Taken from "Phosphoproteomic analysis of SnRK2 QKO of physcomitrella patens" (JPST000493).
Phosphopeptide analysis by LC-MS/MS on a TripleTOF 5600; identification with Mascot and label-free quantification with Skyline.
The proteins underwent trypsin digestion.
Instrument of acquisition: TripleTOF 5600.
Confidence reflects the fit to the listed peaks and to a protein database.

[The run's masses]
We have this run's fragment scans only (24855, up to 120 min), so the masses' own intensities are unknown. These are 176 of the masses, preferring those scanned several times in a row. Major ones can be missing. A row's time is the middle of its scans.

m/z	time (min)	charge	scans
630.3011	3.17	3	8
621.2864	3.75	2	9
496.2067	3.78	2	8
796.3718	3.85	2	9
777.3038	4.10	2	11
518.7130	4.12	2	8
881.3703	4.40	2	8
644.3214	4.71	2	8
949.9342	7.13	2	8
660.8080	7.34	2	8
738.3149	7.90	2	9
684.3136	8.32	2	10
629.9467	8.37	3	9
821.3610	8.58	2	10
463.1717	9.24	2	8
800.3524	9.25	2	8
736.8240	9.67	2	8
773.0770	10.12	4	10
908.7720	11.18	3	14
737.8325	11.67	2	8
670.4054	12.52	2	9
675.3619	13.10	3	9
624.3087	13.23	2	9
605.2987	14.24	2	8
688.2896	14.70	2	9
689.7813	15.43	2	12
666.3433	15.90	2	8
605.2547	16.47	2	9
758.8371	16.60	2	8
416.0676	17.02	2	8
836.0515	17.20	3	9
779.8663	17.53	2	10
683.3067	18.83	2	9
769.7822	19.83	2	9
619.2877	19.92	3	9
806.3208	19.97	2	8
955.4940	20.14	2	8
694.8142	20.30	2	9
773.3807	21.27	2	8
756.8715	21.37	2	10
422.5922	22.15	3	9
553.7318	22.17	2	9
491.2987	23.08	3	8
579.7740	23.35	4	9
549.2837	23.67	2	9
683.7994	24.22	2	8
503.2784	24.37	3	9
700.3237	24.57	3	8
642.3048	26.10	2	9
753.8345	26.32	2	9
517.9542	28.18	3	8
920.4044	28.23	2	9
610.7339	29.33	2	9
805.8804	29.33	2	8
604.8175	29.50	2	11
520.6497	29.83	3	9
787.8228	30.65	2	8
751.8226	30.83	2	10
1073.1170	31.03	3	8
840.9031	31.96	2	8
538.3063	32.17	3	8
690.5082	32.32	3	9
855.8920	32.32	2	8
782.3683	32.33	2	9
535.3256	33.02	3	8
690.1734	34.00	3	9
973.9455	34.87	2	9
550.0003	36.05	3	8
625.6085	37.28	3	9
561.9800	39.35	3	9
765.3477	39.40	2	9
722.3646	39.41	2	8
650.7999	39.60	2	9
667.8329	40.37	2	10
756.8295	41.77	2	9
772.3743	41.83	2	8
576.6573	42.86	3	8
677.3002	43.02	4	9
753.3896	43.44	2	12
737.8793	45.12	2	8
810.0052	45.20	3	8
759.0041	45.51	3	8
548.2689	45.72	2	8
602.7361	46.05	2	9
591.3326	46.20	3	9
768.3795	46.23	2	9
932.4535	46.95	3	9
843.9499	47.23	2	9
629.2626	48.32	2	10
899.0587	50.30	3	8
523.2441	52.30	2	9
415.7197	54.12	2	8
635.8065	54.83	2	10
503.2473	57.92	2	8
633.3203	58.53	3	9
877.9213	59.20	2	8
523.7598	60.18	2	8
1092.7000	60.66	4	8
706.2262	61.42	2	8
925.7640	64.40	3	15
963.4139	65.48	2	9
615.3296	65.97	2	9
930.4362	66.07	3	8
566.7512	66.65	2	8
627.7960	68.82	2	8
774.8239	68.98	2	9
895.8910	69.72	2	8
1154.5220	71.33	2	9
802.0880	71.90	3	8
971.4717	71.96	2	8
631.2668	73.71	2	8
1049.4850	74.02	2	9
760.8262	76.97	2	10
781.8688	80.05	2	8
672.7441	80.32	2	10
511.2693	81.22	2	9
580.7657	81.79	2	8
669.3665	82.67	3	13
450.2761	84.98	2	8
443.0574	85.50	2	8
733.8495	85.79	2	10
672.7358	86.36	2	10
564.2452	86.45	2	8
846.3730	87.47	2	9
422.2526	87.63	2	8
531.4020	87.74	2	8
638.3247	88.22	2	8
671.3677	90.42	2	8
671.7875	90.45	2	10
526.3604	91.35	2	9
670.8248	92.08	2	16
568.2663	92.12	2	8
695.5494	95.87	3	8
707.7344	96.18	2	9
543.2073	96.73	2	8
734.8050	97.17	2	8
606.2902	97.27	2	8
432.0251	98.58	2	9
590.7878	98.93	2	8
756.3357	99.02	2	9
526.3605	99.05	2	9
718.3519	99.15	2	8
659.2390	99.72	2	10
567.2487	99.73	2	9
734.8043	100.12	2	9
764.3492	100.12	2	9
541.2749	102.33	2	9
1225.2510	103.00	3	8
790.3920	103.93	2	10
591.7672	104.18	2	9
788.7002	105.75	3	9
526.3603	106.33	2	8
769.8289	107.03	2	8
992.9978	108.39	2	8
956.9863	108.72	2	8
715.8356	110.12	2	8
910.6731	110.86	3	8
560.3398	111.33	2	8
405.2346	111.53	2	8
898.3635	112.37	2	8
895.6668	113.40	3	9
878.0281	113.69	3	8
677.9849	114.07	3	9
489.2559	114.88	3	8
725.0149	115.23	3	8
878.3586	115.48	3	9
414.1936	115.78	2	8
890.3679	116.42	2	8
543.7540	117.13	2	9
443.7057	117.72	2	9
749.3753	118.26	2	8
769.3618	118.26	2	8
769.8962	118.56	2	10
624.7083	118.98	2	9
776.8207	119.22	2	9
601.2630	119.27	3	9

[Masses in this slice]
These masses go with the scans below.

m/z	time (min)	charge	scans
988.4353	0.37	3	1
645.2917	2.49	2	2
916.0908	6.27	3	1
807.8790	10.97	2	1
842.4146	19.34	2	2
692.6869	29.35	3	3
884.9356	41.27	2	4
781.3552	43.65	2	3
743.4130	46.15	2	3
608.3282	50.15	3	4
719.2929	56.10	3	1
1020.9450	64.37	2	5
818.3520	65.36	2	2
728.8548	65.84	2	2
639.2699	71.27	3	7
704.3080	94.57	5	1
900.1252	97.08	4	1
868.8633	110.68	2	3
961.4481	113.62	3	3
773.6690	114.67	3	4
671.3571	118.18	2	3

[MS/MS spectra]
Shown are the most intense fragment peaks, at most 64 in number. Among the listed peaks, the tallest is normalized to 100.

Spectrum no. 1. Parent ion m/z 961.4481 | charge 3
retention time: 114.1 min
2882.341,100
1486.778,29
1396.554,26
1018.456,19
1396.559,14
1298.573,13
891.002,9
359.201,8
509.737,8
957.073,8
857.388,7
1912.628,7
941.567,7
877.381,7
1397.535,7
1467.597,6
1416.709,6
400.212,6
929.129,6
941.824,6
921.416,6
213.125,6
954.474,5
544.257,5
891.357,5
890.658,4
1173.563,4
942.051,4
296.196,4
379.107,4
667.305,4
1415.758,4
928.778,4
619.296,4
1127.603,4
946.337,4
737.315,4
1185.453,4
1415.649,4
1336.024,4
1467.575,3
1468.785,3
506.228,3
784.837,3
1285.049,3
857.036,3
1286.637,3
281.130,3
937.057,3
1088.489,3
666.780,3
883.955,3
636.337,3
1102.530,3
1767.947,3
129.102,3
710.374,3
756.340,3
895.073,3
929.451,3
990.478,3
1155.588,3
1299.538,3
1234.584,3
Peptide matches:
1. ISLPSSKPTSQSTTAPNS[Phospho]PPSSGSM[Oxidation]PSR: 0.90
Fragment ions:
296.196  b3-18
359.201  y3
509.737  y10^2
737.315  y7
784.837  y15^2
883.955  b18-98^2
921.416  y9
928.778  precursor-98^3
1018.456  y10
1185.453  y11
1285.049  y25^2
1298.573  y13-98
1396.554  y13
1415.758  b14
1467.597  y14
1468.785  b15-18
1486.778  b15
2882.341  precursor

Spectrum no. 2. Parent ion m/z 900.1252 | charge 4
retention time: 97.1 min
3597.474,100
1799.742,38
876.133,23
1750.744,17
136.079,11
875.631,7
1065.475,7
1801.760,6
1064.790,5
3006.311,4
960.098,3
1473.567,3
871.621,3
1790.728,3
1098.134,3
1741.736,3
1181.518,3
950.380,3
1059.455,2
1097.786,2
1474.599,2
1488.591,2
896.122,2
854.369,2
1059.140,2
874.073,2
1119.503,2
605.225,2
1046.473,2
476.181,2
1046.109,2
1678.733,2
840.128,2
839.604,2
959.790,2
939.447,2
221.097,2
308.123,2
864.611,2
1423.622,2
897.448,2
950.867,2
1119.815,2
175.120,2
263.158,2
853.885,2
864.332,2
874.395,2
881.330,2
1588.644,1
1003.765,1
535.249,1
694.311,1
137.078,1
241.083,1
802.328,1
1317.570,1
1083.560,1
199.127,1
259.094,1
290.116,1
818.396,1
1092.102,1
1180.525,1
Peptide matches:
1. SGYGEEEESGYREPKPTYNEEES[Phospho]EESGHRR: 0.60
2. SGYGEEEESGYREPKPT[Phospho]YNEEESEESGHRR: 0.10
3. SGYGEEEESGYREPKPTYNEEESEES[Phospho]GHRR: 0.10
Same sequence; the site is what is uncertain.
Fragment ions, taking the likeliest candidate:
136.079  Y immonium
175.120  y1
263.158  y4^2
290.116  b3-18
308.123  b3
476.181  b5-18
605.225  b6-18
802.328  y13-98^2
854.369  b22^3
875.631  precursor-98^4
881.330  b8
939.447  y8-98
950.380  y15^2
1423.622  y23^2
1473.567  b13
1801.760  y15-98
3006.311  y25-98

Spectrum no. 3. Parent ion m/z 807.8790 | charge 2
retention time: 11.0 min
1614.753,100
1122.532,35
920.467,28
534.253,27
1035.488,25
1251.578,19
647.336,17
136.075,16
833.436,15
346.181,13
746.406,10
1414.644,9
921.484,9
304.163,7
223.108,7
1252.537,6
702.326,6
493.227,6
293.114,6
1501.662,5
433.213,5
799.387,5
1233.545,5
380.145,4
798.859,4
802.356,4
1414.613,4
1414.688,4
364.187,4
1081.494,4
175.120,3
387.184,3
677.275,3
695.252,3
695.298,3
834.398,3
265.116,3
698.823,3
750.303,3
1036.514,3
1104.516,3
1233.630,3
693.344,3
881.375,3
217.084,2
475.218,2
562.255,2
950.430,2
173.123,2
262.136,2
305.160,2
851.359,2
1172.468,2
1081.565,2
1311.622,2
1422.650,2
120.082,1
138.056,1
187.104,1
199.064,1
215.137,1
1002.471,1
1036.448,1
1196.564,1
Peptide matches:
1. LSYESDSSVITEER: 0.99
Fragment ions:
136.075  Y immonium
175.120  y1
217.084  int(ES)
265.116  int(YE-28)
293.114  int(YE)
304.163  y2
346.181  b3-18
364.187  b3
380.145  int(SYE)
475.218  b4-18
493.227  b4
534.253  y4
562.255  b5-18
647.336  y5
677.275  b6-18
695.298  b6
698.823  y12-18^2
746.406  y6
798.859  precursor-18^2
833.436  y7
920.467  y8
1035.488  y9
1081.494  b10
1104.516  y10-18
1122.532  y10
1233.545  y11-18
1251.578  y11
1414.644  y12
1422.650  b13-18
1501.662  y13
1614.753  precursor

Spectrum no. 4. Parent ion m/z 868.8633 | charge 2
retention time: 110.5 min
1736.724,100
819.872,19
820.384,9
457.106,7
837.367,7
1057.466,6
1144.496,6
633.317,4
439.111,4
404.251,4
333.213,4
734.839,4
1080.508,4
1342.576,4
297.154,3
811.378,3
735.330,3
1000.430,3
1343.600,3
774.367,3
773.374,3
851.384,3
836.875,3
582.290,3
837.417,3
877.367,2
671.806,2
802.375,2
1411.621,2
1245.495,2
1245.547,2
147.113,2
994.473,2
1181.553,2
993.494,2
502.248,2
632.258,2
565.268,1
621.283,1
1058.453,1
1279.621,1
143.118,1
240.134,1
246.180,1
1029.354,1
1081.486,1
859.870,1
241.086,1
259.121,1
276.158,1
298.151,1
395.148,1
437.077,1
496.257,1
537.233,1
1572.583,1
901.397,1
Peptide matches:
1. GLGS[Phospho]PTSGYGM[Oxidation]NDASVK: 0.99
Fragment ions:
143.118  a2
147.113  y1
246.180  y2
297.154  b4-98
333.213  y3
404.251  y4
502.248  y5-17
582.290  b7-98
633.317  y6
671.806  y13^2
773.374  y8-64
802.375  b9-98
819.872  precursor-98^2
837.367  y8
859.870  precursor-18^2
1000.430  y9
1057.466  y10
1144.496  y11
1245.547  y12
1342.576  y13
1411.621  y14-98
1572.583  b16-18
1736.724  precursor

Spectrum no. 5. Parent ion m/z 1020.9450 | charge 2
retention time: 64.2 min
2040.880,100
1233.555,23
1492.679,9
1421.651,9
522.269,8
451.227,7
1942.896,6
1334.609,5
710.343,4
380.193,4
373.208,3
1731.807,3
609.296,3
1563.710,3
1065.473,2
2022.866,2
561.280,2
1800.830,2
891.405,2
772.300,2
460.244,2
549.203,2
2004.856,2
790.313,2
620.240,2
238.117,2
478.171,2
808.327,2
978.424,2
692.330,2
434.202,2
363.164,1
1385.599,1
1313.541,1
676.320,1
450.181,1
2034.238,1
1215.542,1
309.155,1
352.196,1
Peptide matches:
1. AAS[Phospho]PAAASTPASSSQDTSPEK: 0.99
Fragment ions:
309.155  b4-98
373.208  y3
380.193  b5-98
451.227  b6-98
460.244  y4
478.171  b5
522.269  b7-98
549.203  b6
561.280  y5
609.296  b8-98
620.240  b7
676.320  y6
710.343  b9-98
790.313  b9-18
808.327  b9
891.405  y8
978.424  y9
1065.473  y10
1215.542  y12-18
1233.555  y12
1334.609  y13
1421.651  y14
1492.679  y15
1563.710  y16
1731.807  y18
1800.830  y19-98
2040.880  precursor

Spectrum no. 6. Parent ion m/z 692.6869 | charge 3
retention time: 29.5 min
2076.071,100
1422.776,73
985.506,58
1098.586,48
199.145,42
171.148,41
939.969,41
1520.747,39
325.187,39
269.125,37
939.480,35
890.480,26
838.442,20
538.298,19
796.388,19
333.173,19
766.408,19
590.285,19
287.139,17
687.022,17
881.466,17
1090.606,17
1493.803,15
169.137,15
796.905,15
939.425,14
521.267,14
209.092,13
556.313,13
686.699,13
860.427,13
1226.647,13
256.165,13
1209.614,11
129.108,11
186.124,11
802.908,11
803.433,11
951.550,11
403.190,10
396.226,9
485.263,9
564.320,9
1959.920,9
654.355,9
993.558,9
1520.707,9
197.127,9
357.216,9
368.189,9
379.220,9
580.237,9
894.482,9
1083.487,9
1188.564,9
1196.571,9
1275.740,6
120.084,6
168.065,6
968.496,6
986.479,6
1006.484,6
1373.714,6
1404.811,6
Peptide matches:
1. VVGTQAPVQLGS[Phospho]LRAADGKE: 0.99
Fragment ions:
171.148  a2
186.124  int(GK)
199.145  b2
256.165  b3
325.187  int(PVQ)
333.173  y3
357.216  b4
396.226  int(QAPV)
485.263  b5
538.298  b6-18
556.313  b6
590.285  y6
687.022  precursor-17^3
796.388  y15^2
860.427  y16^2
890.480  y18-98^2
985.506  y10-98
993.558  b10
1083.487  y10
1098.586  y11-98
1196.571  y11
1226.647  y12-98
1422.776  y14-98
1493.803  y15-98
1520.747  y14
1959.920  y19-17

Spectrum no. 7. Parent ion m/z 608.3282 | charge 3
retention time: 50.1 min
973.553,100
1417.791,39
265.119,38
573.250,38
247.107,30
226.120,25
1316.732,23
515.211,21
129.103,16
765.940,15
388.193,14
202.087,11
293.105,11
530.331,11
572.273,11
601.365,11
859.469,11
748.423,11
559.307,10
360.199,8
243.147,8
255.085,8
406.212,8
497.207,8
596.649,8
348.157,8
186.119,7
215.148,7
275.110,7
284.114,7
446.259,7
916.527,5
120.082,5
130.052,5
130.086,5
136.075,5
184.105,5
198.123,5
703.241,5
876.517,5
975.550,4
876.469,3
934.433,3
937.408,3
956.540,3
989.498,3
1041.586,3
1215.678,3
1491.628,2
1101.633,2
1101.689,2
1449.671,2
Peptide matches:
1. EYLTTNKPQFAEIIR: 0.99
Fragment ions:
120.082  F immonium
136.075  Y immonium
198.123  int(PQ-28)
215.148  int(NK-28)
226.120  int(PQ)
243.147  int(NK)
265.119  a2
348.157  int(FAE)
388.193  b3-18
530.331  y4
601.365  y5
748.423  y6
765.940  y13^2
859.469  y7-17
973.553  y8
1101.633  y9
1215.678  y10
1316.732  y11
1417.791  y12

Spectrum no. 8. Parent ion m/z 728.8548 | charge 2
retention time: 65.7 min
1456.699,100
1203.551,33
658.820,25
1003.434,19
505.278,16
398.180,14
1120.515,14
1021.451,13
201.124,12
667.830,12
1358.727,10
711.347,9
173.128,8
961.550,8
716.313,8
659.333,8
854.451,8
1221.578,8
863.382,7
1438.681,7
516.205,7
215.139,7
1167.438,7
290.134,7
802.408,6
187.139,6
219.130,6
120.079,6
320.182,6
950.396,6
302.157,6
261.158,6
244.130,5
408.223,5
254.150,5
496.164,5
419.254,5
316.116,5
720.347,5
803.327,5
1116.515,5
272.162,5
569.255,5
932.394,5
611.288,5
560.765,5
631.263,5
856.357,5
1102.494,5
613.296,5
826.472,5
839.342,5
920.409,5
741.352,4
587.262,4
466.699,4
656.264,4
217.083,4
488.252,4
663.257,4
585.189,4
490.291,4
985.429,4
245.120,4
Peptide matches:
1. DRGS[Phospho]PVFLPFGGK: 0.90
Fragment ions:
120.079  F immonium
244.130  y3-17
261.158  y3
398.180  b4-98
408.223  y4
488.252  y5-17
496.164  b4
505.278  y5
720.347  precursor-17^2
839.342  b7
854.451  b8-98
961.550  y9
1456.699  precursor

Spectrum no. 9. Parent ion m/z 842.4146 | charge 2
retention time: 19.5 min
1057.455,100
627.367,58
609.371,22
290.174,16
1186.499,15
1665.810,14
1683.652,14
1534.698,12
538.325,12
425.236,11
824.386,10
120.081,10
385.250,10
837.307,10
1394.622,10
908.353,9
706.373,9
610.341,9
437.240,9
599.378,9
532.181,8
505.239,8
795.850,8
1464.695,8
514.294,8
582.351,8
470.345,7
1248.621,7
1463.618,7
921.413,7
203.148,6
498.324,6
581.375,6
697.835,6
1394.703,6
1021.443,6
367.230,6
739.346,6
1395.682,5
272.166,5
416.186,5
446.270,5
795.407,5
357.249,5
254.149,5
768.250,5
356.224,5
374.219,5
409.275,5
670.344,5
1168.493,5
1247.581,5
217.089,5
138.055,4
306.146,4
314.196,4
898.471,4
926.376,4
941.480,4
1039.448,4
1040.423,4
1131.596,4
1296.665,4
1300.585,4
Peptide matches:
1. LASILEPSS[Phospho]PTAFSAL: 0.80
Fragment ions:
120.081  F immonium
254.149  b3-18
272.166  b3
290.174  y3
306.146  int(AFS)
357.249  a4
367.230  b4-18
385.250  b4
437.240  y4
498.324  b5
599.378  a6
609.371  b6-18
627.367  b6
706.373  y7
1039.448  y10-18
1057.455  y10
1168.493  y11-18
1186.499  y11
1247.581  b12
1296.665  b13-98
1534.698  b15-18

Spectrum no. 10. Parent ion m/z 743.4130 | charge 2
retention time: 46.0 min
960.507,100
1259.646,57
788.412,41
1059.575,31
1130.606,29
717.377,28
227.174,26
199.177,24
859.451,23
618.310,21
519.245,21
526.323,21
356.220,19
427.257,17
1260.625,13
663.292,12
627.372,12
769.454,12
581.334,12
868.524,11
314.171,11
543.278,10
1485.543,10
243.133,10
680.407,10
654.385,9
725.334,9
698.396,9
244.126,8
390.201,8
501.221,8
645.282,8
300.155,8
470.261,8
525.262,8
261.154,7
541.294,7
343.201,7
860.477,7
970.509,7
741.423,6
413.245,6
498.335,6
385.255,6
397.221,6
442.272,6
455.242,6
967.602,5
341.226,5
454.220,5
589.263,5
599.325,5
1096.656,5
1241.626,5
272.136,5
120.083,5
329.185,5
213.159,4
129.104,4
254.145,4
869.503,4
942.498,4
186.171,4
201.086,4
Peptide matches:
1. LIEAVTAAVVEENK: 0.99
Fragment ions:
129.104  y1-18
199.177  a2
201.086  int(EA)
227.174  b2
243.133  int(IE)
244.126  y2-17
261.154  y2
300.155  int(EAV)
314.171  int(IEA)
356.220  b3
390.201  y3
427.257  b4
501.221  y4-18
519.245  y4
526.323  b5
618.310  y5
627.372  b6
680.407  b7-18
698.396  b7
717.377  y6
769.454  b8
788.412  y7
859.451  y8
868.524  b9
942.498  y9-18
960.507  y9
1059.575  y10
1130.606  y11
1241.626  y12-18
1259.646  y12

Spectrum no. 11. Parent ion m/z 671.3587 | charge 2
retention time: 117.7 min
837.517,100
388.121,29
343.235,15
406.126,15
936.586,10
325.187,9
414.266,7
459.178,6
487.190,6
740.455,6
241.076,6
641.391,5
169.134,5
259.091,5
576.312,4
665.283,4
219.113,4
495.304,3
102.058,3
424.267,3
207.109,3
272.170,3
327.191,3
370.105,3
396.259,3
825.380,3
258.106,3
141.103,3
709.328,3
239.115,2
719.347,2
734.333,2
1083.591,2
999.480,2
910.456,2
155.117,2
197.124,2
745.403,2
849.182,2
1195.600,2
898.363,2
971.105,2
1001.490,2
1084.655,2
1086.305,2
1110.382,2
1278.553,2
Peptide matches:
1. EEM[Oxidation]VPVQVAPVK: 0.99
Fragment ions:
259.091  b2
325.187  int(PVQ)
343.235  y3
388.121  b3-18
396.259  y4-18
406.126  b3
414.266  y4
487.190  b4-18
641.391  y6
740.455  y7
837.517  y8
936.586  y9
999.480  b9
1195.600  b11

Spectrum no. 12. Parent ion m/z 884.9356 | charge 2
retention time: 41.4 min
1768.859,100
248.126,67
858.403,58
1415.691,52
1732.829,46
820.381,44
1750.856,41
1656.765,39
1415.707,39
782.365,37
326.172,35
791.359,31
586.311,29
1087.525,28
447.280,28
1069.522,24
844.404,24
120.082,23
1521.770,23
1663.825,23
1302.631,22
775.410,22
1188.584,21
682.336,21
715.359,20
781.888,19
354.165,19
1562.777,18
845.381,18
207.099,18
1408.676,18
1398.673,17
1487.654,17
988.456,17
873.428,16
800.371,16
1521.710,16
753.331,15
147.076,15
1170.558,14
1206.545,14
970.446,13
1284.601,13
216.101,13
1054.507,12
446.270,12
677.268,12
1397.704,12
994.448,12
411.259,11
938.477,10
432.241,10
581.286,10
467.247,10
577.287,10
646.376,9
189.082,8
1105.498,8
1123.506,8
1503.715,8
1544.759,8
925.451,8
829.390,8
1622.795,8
Peptide matches:
1. LDTLC[Carbamidomethyl]DLYETLAITQ: 0.99
Fragment ions:
147.076  y1
248.126  y2
432.241  y4
646.376  y6
775.410  y7
938.477  y8
994.448  b8
1105.498  b9-18
1123.506  b9
1206.545  b10-18
1408.676  b12
1503.715  b13-18
1521.770  b13
1622.795  b14
1768.859  precursor

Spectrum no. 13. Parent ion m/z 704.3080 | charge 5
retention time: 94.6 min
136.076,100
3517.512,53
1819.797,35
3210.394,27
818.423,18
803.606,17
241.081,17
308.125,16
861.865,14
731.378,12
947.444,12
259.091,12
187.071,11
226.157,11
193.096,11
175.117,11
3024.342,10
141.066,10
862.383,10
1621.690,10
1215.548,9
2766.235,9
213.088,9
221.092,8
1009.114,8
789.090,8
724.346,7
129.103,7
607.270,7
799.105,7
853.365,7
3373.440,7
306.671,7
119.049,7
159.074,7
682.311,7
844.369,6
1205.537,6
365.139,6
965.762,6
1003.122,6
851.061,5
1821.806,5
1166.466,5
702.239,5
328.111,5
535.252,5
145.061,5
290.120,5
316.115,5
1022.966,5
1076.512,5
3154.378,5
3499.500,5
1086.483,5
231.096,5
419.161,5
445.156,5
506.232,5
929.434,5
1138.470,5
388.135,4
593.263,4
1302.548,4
Peptide matches:
1. SGYGEEEESGYREPKPTYNEEESEESGHRR: 0.90
Fragment ions:
136.076  Y immonium
145.061  b2
175.117  y1
187.071  int(GE)
193.096  int(GY-28)
221.092  int(GY)
226.157  int(PK)
231.096  int(EE-28)
241.081  int(EE-18)
259.091  int(EE)
306.671  y5^2
308.125  b3
316.115  int(GEE)
365.139  b4
388.135  int(EEE)
445.156  int(GEEE)
607.270  y15^3
682.311  y17^3
724.346  y6-17
853.365  y14-17^2
861.865  y14^2
965.762  y24^3
1022.966  y17^2
1086.483  y9
1215.548  y10
1621.690  y13
1819.797  y15
2766.235  y23
3024.342  y25
3210.394  y27
3373.440  y28
3517.512  precursor

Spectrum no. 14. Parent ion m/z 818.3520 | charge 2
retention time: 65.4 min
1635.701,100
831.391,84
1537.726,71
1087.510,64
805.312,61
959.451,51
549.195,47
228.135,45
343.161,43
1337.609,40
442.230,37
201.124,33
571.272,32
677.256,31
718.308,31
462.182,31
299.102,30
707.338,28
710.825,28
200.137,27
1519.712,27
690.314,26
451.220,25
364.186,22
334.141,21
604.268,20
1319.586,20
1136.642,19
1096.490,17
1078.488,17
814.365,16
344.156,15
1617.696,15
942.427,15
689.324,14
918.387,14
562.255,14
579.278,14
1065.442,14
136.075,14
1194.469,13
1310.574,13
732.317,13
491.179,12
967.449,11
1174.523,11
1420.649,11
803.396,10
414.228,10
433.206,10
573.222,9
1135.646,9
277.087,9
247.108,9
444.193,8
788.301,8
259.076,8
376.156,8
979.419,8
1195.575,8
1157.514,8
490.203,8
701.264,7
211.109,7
Peptide matches:
1. NLDVEM[Oxidation]IQQSYT[Phospho]V: 0.99
Fragment ions:
136.075  Y immonium
200.137  a2
201.124  y2-98
211.109  b2-17
228.135  b2
259.076  int(EM[Oxidation]-18)
277.087  int(EM[Oxidation])
299.102  y2
343.161  b3
344.156  int(QQS)
364.186  y3-98
376.156  int(VEM[Oxidation])
442.230  b4
451.220  y4-98
491.179  int(DVEM[Oxidation])
549.195  y4
571.272  b5
579.278  y5-98
677.256  y5
690.314  a6
707.338  y6-98
718.308  b6
803.396  a7
805.312  y6
814.365  b7-17
831.391  b7
942.427  b8-17
959.451  b8
967.449  y8-98
1065.442  y8
1087.510  b9
1096.490  y9-98
1157.514  b10-17
1194.469  y9
1195.575  y10-98
1319.586  b11-18
1337.609  b11
1420.649  b12-98
1635.701  precursor

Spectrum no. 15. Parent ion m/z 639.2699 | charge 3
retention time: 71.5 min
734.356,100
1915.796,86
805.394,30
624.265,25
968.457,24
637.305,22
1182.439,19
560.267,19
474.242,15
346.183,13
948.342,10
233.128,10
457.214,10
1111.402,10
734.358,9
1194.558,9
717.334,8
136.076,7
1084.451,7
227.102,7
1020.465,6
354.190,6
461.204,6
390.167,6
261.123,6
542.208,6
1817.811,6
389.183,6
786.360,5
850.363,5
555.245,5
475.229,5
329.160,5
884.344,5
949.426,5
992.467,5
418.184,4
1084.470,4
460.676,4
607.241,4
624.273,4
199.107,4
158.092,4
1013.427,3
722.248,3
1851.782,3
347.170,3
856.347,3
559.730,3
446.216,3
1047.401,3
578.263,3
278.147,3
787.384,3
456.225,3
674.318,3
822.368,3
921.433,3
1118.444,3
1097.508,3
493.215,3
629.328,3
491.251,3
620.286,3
Peptide matches:
1. NM[Oxidation]RHS[Phospho]PEYAPYQGGGR: 0.99
Fragment ions:
136.076  Y immonium
158.092  y1-17
199.107  int(PE-28)
227.102  int(PE)
233.128  int(PY-28)
261.123  int(PY)
329.160  y4-17
346.183  y4
354.190  b3-64
389.183  int(PYQ)
390.167  int(PEY)
418.184  b3
457.214  y5-17
461.204  int(PEYA)
474.242  y5
555.245  b4
624.265  b5-98
637.305  y6
717.334  y7-17
722.248  b5
734.358  y7
805.394  y8
850.363  b7-98
884.344  b7-64
948.342  b7
968.457  y9
1013.427  b8-98
1047.401  b8-64
1084.470  b9-98
1097.508  y10
1111.402  b8
1118.444  b9-64
1182.439  b9
1194.558  y11
1915.796  precursor

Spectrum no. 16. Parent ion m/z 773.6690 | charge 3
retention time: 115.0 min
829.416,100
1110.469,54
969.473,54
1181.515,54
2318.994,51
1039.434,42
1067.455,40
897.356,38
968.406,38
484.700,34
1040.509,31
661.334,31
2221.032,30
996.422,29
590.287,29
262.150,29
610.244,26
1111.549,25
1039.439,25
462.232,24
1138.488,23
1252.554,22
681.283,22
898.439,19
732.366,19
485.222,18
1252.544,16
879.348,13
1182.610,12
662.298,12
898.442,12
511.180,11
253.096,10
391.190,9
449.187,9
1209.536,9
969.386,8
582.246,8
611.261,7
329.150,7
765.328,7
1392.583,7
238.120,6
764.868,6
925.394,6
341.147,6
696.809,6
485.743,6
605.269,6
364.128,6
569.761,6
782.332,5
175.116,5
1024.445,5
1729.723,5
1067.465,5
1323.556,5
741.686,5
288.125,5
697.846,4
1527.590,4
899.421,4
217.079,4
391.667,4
Peptide matches:
1. HDEEVATDAAAAAAS[Phospho]PAAQAESR: 0.99
Fragment ions:
175.116  y1
253.096  b2
262.150  y2
341.147  b6^2
364.128  b3-18
391.190  y3
391.667  b7^2
449.187  b8^2
462.232  y4
484.700  b9^2
511.180  b4
582.246  b12-18^2
590.287  y5
605.269  y12^2
610.244  b5
661.334  y6
662.298  b14^2
681.283  b6
696.809  b15-98^2
732.366  y7
782.332  b7
829.416  y8
879.348  b8-18
897.356  b8
898.439  y9-98
968.406  b9
969.473  y10-98
996.422  y9
1039.434  b10
1040.509  y11-98
1067.455  y10
1110.469  b11
1111.549  y12-98
1138.488  y11
1181.515  b12
1182.610  y13-98
1209.536  y12
1252.544  b13
1323.556  b14
1392.583  b15-98
1729.723  b18
2318.994  precursor

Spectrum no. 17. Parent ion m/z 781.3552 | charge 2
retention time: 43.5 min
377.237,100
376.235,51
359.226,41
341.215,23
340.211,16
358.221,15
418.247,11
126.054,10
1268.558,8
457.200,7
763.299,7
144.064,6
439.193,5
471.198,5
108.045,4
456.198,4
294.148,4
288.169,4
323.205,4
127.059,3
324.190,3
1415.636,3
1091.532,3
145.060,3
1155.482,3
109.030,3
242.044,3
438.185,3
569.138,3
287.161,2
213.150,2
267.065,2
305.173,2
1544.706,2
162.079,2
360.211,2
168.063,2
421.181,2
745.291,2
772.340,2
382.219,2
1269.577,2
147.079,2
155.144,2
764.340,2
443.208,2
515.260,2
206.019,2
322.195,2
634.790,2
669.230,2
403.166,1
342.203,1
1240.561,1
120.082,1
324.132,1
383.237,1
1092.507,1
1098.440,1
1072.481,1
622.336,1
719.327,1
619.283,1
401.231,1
Peptide matches:
1. HADFPGSNNGTGLFQ: 0.55
Fragment ions:
120.082  F immonium
147.079  y1
294.148  y2
324.132  b3
443.208  a4
471.198  b4
634.790  b13^2
719.327  y7-17
772.340  precursor-18^2
1091.532  y11
1098.440  b11
1155.482  b12
1268.558  b13
1415.636  b14

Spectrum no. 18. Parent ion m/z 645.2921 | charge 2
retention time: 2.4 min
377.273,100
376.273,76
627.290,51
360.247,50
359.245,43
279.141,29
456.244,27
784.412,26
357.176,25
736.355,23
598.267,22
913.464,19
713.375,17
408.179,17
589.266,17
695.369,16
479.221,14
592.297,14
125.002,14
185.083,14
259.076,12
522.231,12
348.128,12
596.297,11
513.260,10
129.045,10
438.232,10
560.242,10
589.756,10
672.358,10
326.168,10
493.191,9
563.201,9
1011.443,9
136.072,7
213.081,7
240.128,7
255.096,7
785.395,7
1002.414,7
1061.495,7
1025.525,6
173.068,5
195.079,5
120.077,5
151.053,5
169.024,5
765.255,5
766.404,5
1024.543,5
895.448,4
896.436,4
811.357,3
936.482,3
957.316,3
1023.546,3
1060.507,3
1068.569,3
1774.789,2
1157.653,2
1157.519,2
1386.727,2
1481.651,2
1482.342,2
Peptide matches:
1. SSLS[Phospho]VGSLAEM[Oxidation]L: 0.80
2. S[Phospho]SLSVGSLAEM[Oxidation]L: 0.05
Same sequence; the site is what is uncertain.
Fragment ions, taking the likeliest candidate:
279.141  y2
357.176  b4-98
408.179  y3
456.244  b5-98
479.221  y4
513.260  b6-98
592.297  y5
596.297  precursor-98^2
672.358  y7-64
713.375  b8-98
736.355  y7
784.412  b9-98
811.357  b8
913.464  b10-98
1002.414  y9
1011.443  b10
1060.507  b11-98

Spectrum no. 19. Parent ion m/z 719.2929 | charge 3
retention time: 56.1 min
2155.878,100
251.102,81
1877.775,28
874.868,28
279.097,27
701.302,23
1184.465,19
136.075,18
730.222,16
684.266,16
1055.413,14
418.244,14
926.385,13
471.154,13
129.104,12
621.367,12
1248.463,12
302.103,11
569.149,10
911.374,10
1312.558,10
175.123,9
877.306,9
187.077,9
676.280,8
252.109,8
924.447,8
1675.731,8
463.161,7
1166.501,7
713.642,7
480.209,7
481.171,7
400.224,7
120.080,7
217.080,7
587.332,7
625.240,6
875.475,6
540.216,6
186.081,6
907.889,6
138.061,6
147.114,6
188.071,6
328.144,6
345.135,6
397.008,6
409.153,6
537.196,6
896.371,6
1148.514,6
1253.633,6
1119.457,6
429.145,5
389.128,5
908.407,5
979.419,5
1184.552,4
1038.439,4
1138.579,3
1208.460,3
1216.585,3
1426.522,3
Peptide matches:
1. DYSDGELKEELFC[Glutathione]M[Oxidation]R: 0.40
Fragment ions:
120.080  F immonium
136.075  Y immonium
251.102  a2
279.097  b2
730.222  y3
877.306  y4
908.407  b8
926.385  y5-64
1166.501  b10
1248.463  y7
1675.731  y11
1877.775  y13
2155.878  precursor

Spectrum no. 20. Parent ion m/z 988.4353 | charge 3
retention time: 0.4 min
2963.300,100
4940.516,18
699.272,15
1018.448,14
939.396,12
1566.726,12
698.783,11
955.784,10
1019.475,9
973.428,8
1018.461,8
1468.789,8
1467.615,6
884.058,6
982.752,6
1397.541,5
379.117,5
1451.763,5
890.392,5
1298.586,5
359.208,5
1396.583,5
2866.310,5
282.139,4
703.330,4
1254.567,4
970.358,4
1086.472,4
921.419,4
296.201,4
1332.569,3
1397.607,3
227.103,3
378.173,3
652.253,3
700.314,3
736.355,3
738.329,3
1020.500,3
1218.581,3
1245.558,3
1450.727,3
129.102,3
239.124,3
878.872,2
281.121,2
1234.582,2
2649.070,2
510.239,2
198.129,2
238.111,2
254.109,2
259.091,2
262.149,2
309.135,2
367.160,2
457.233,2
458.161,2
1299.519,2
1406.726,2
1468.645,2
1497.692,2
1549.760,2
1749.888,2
Peptide matches:
1. IS[Phospho]LPSSKPTSQSTTAPNS[Phospho]PPSSGSM[Oxidation]PSR at M+1: 0.30
2. ISLPS[Phospho]SKPTSQSTTAPNS[Phospho]PPSSGSM[Oxidation]PSR at M+1: 0.20
3. ISLPSS[Phospho]KPTSQSTTAPNS[Phospho]PPSSGSM[Oxidation]PSR at M+1: 0.15
4. ISLPSSKPTS[Phospho]QSTTAPNS[Phospho]PPSSGSM[Oxidation]PSR at M+1: 0.10
Same sequence; the site is what is uncertain.
Fragment ions, taking the likeliest candidate:
262.149  y2
296.201  b3-98
359.208  y3
698.783  y13^2
878.872  y17^2
921.419  y9
1018.461  y10
1298.586  y13-98
1299.519  y12
1332.569  y13-64
1396.583  y13
1467.615  y14
1468.789  b15-98
1549.760  b15-17
1566.726  b15

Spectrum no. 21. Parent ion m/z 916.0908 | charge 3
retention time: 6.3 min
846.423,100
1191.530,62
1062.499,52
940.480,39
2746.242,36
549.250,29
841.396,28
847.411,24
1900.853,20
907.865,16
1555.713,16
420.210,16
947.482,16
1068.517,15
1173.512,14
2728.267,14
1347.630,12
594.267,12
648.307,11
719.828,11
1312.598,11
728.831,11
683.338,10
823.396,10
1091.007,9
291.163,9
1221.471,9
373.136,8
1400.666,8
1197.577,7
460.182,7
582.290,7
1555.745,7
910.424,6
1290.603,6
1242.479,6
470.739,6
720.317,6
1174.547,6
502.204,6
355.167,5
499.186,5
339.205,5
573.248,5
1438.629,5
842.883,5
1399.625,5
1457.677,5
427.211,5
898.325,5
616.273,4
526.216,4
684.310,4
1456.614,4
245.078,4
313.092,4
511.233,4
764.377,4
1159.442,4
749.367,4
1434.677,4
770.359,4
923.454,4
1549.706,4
Peptide matches:
1. APAVDQTSAVQEDSGVEDTPTVEEGSK: 0.98
Fragment ions:
245.078  int(ED)
291.163  y3
339.205  b4
373.136  int(QED)
420.210  y4
549.250  y5
582.290  b6
648.307  y6
683.338  b7
749.367  y7
770.359  b8
823.396  b9-18
841.396  b9
846.423  y8
910.424  precursor-17^3
923.454  b10-17
940.480  b10
947.482  y9
1062.499  y10
1068.517  b11
1173.512  y11-18
1191.530  y11
1197.577  b12
1290.603  y12
1312.598  b13
1347.630  y13
1399.625  b14
1434.677  y14
1438.629  b15-18
1549.706  y15
1555.713  b16
1900.853  b19
2746.242  precursor

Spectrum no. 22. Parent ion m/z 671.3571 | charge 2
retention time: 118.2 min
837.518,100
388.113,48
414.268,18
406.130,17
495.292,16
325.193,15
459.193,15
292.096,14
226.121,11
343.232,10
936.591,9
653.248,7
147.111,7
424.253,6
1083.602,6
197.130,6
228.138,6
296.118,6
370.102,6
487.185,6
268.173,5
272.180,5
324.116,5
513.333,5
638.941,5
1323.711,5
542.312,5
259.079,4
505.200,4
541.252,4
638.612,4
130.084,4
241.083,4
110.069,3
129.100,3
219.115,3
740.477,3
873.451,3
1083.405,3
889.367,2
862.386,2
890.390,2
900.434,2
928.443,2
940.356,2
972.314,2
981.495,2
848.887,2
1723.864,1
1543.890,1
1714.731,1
The same precursor as scan 11 and at about the same time. Shared peaks include that scan's b3, y3, y4, y8 and y9.
Peptide matches:
1. EEM[Oxidation]VPVQVAPVK: 0.99
Fragment ions:
129.100  y1-18
130.084  y1-17
147.111  y1
241.083  b2-18
343.232  y3
388.113  b3-18
406.130  b3
414.268  y4
424.253  int(VPVQ)
487.185  b4-18
495.292  int(PVQVA)
505.200  b4
513.333  y5
542.312  y10^2
740.477  y7
837.518  y8
928.443  b8
936.591  y9
1083.602  y10

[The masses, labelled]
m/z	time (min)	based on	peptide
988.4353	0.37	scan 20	IS[Phospho]LPSSKPTSQSTTAPNS[Phospho]PPSSGSM[Oxidation]PSR at M+1 (only a guess)
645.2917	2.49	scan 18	SSLS[Phospho]VGSLAEM[Oxidation]L (site uncertain)
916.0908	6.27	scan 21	APAVDQTSAVQEDSGVEDTPTVEEGSK
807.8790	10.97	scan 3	LSYESDSSVITEER
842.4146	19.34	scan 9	LASILEPSS[Phospho]PTAFSAL (uncertain)
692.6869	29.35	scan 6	VVGTQAPVQLGS[Phospho]LRAADGKE
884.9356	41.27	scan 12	LDTLC[Carbamidomethyl]DLYETLAITQ
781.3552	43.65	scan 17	HADFPGSNNGTGLFQ (uncertain)
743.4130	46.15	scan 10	LIEAVTAAVVEENK
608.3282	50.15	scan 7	EYLTTNKPQFAEIIR
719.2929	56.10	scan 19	DYSDGELKEELFC[Glutathione]M[Oxidation]R (only a guess)
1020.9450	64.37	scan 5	AAS[Phospho]PAAASTPASSSQDTSPEK
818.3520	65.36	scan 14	NLDVEM[Oxidation]IQQSYT[Phospho]V
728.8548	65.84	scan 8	DRGS[Phospho]PVFLPFGGK
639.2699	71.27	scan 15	NM[Oxidation]RHS[Phospho]PEYAPYQGGGR
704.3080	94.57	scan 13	SGYGEEEESGYREPKPTYNEEESEESGHRR
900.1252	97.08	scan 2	SGYGEEEESGYREPKPTYNEEES[Phospho]EESGHRR (site uncertain)
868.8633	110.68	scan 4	GLGS[Phospho]PTSGYGM[Oxidation]NDASVK
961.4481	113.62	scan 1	ISLPSSKPTSQSTTAPNS[Phospho]PPSSGSM[Oxidation]PSR
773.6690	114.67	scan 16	HDEEVATDAAAAAAS[Phospho]PAAQAESR
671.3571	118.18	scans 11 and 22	EEM[Oxidation]VPVQVAPVK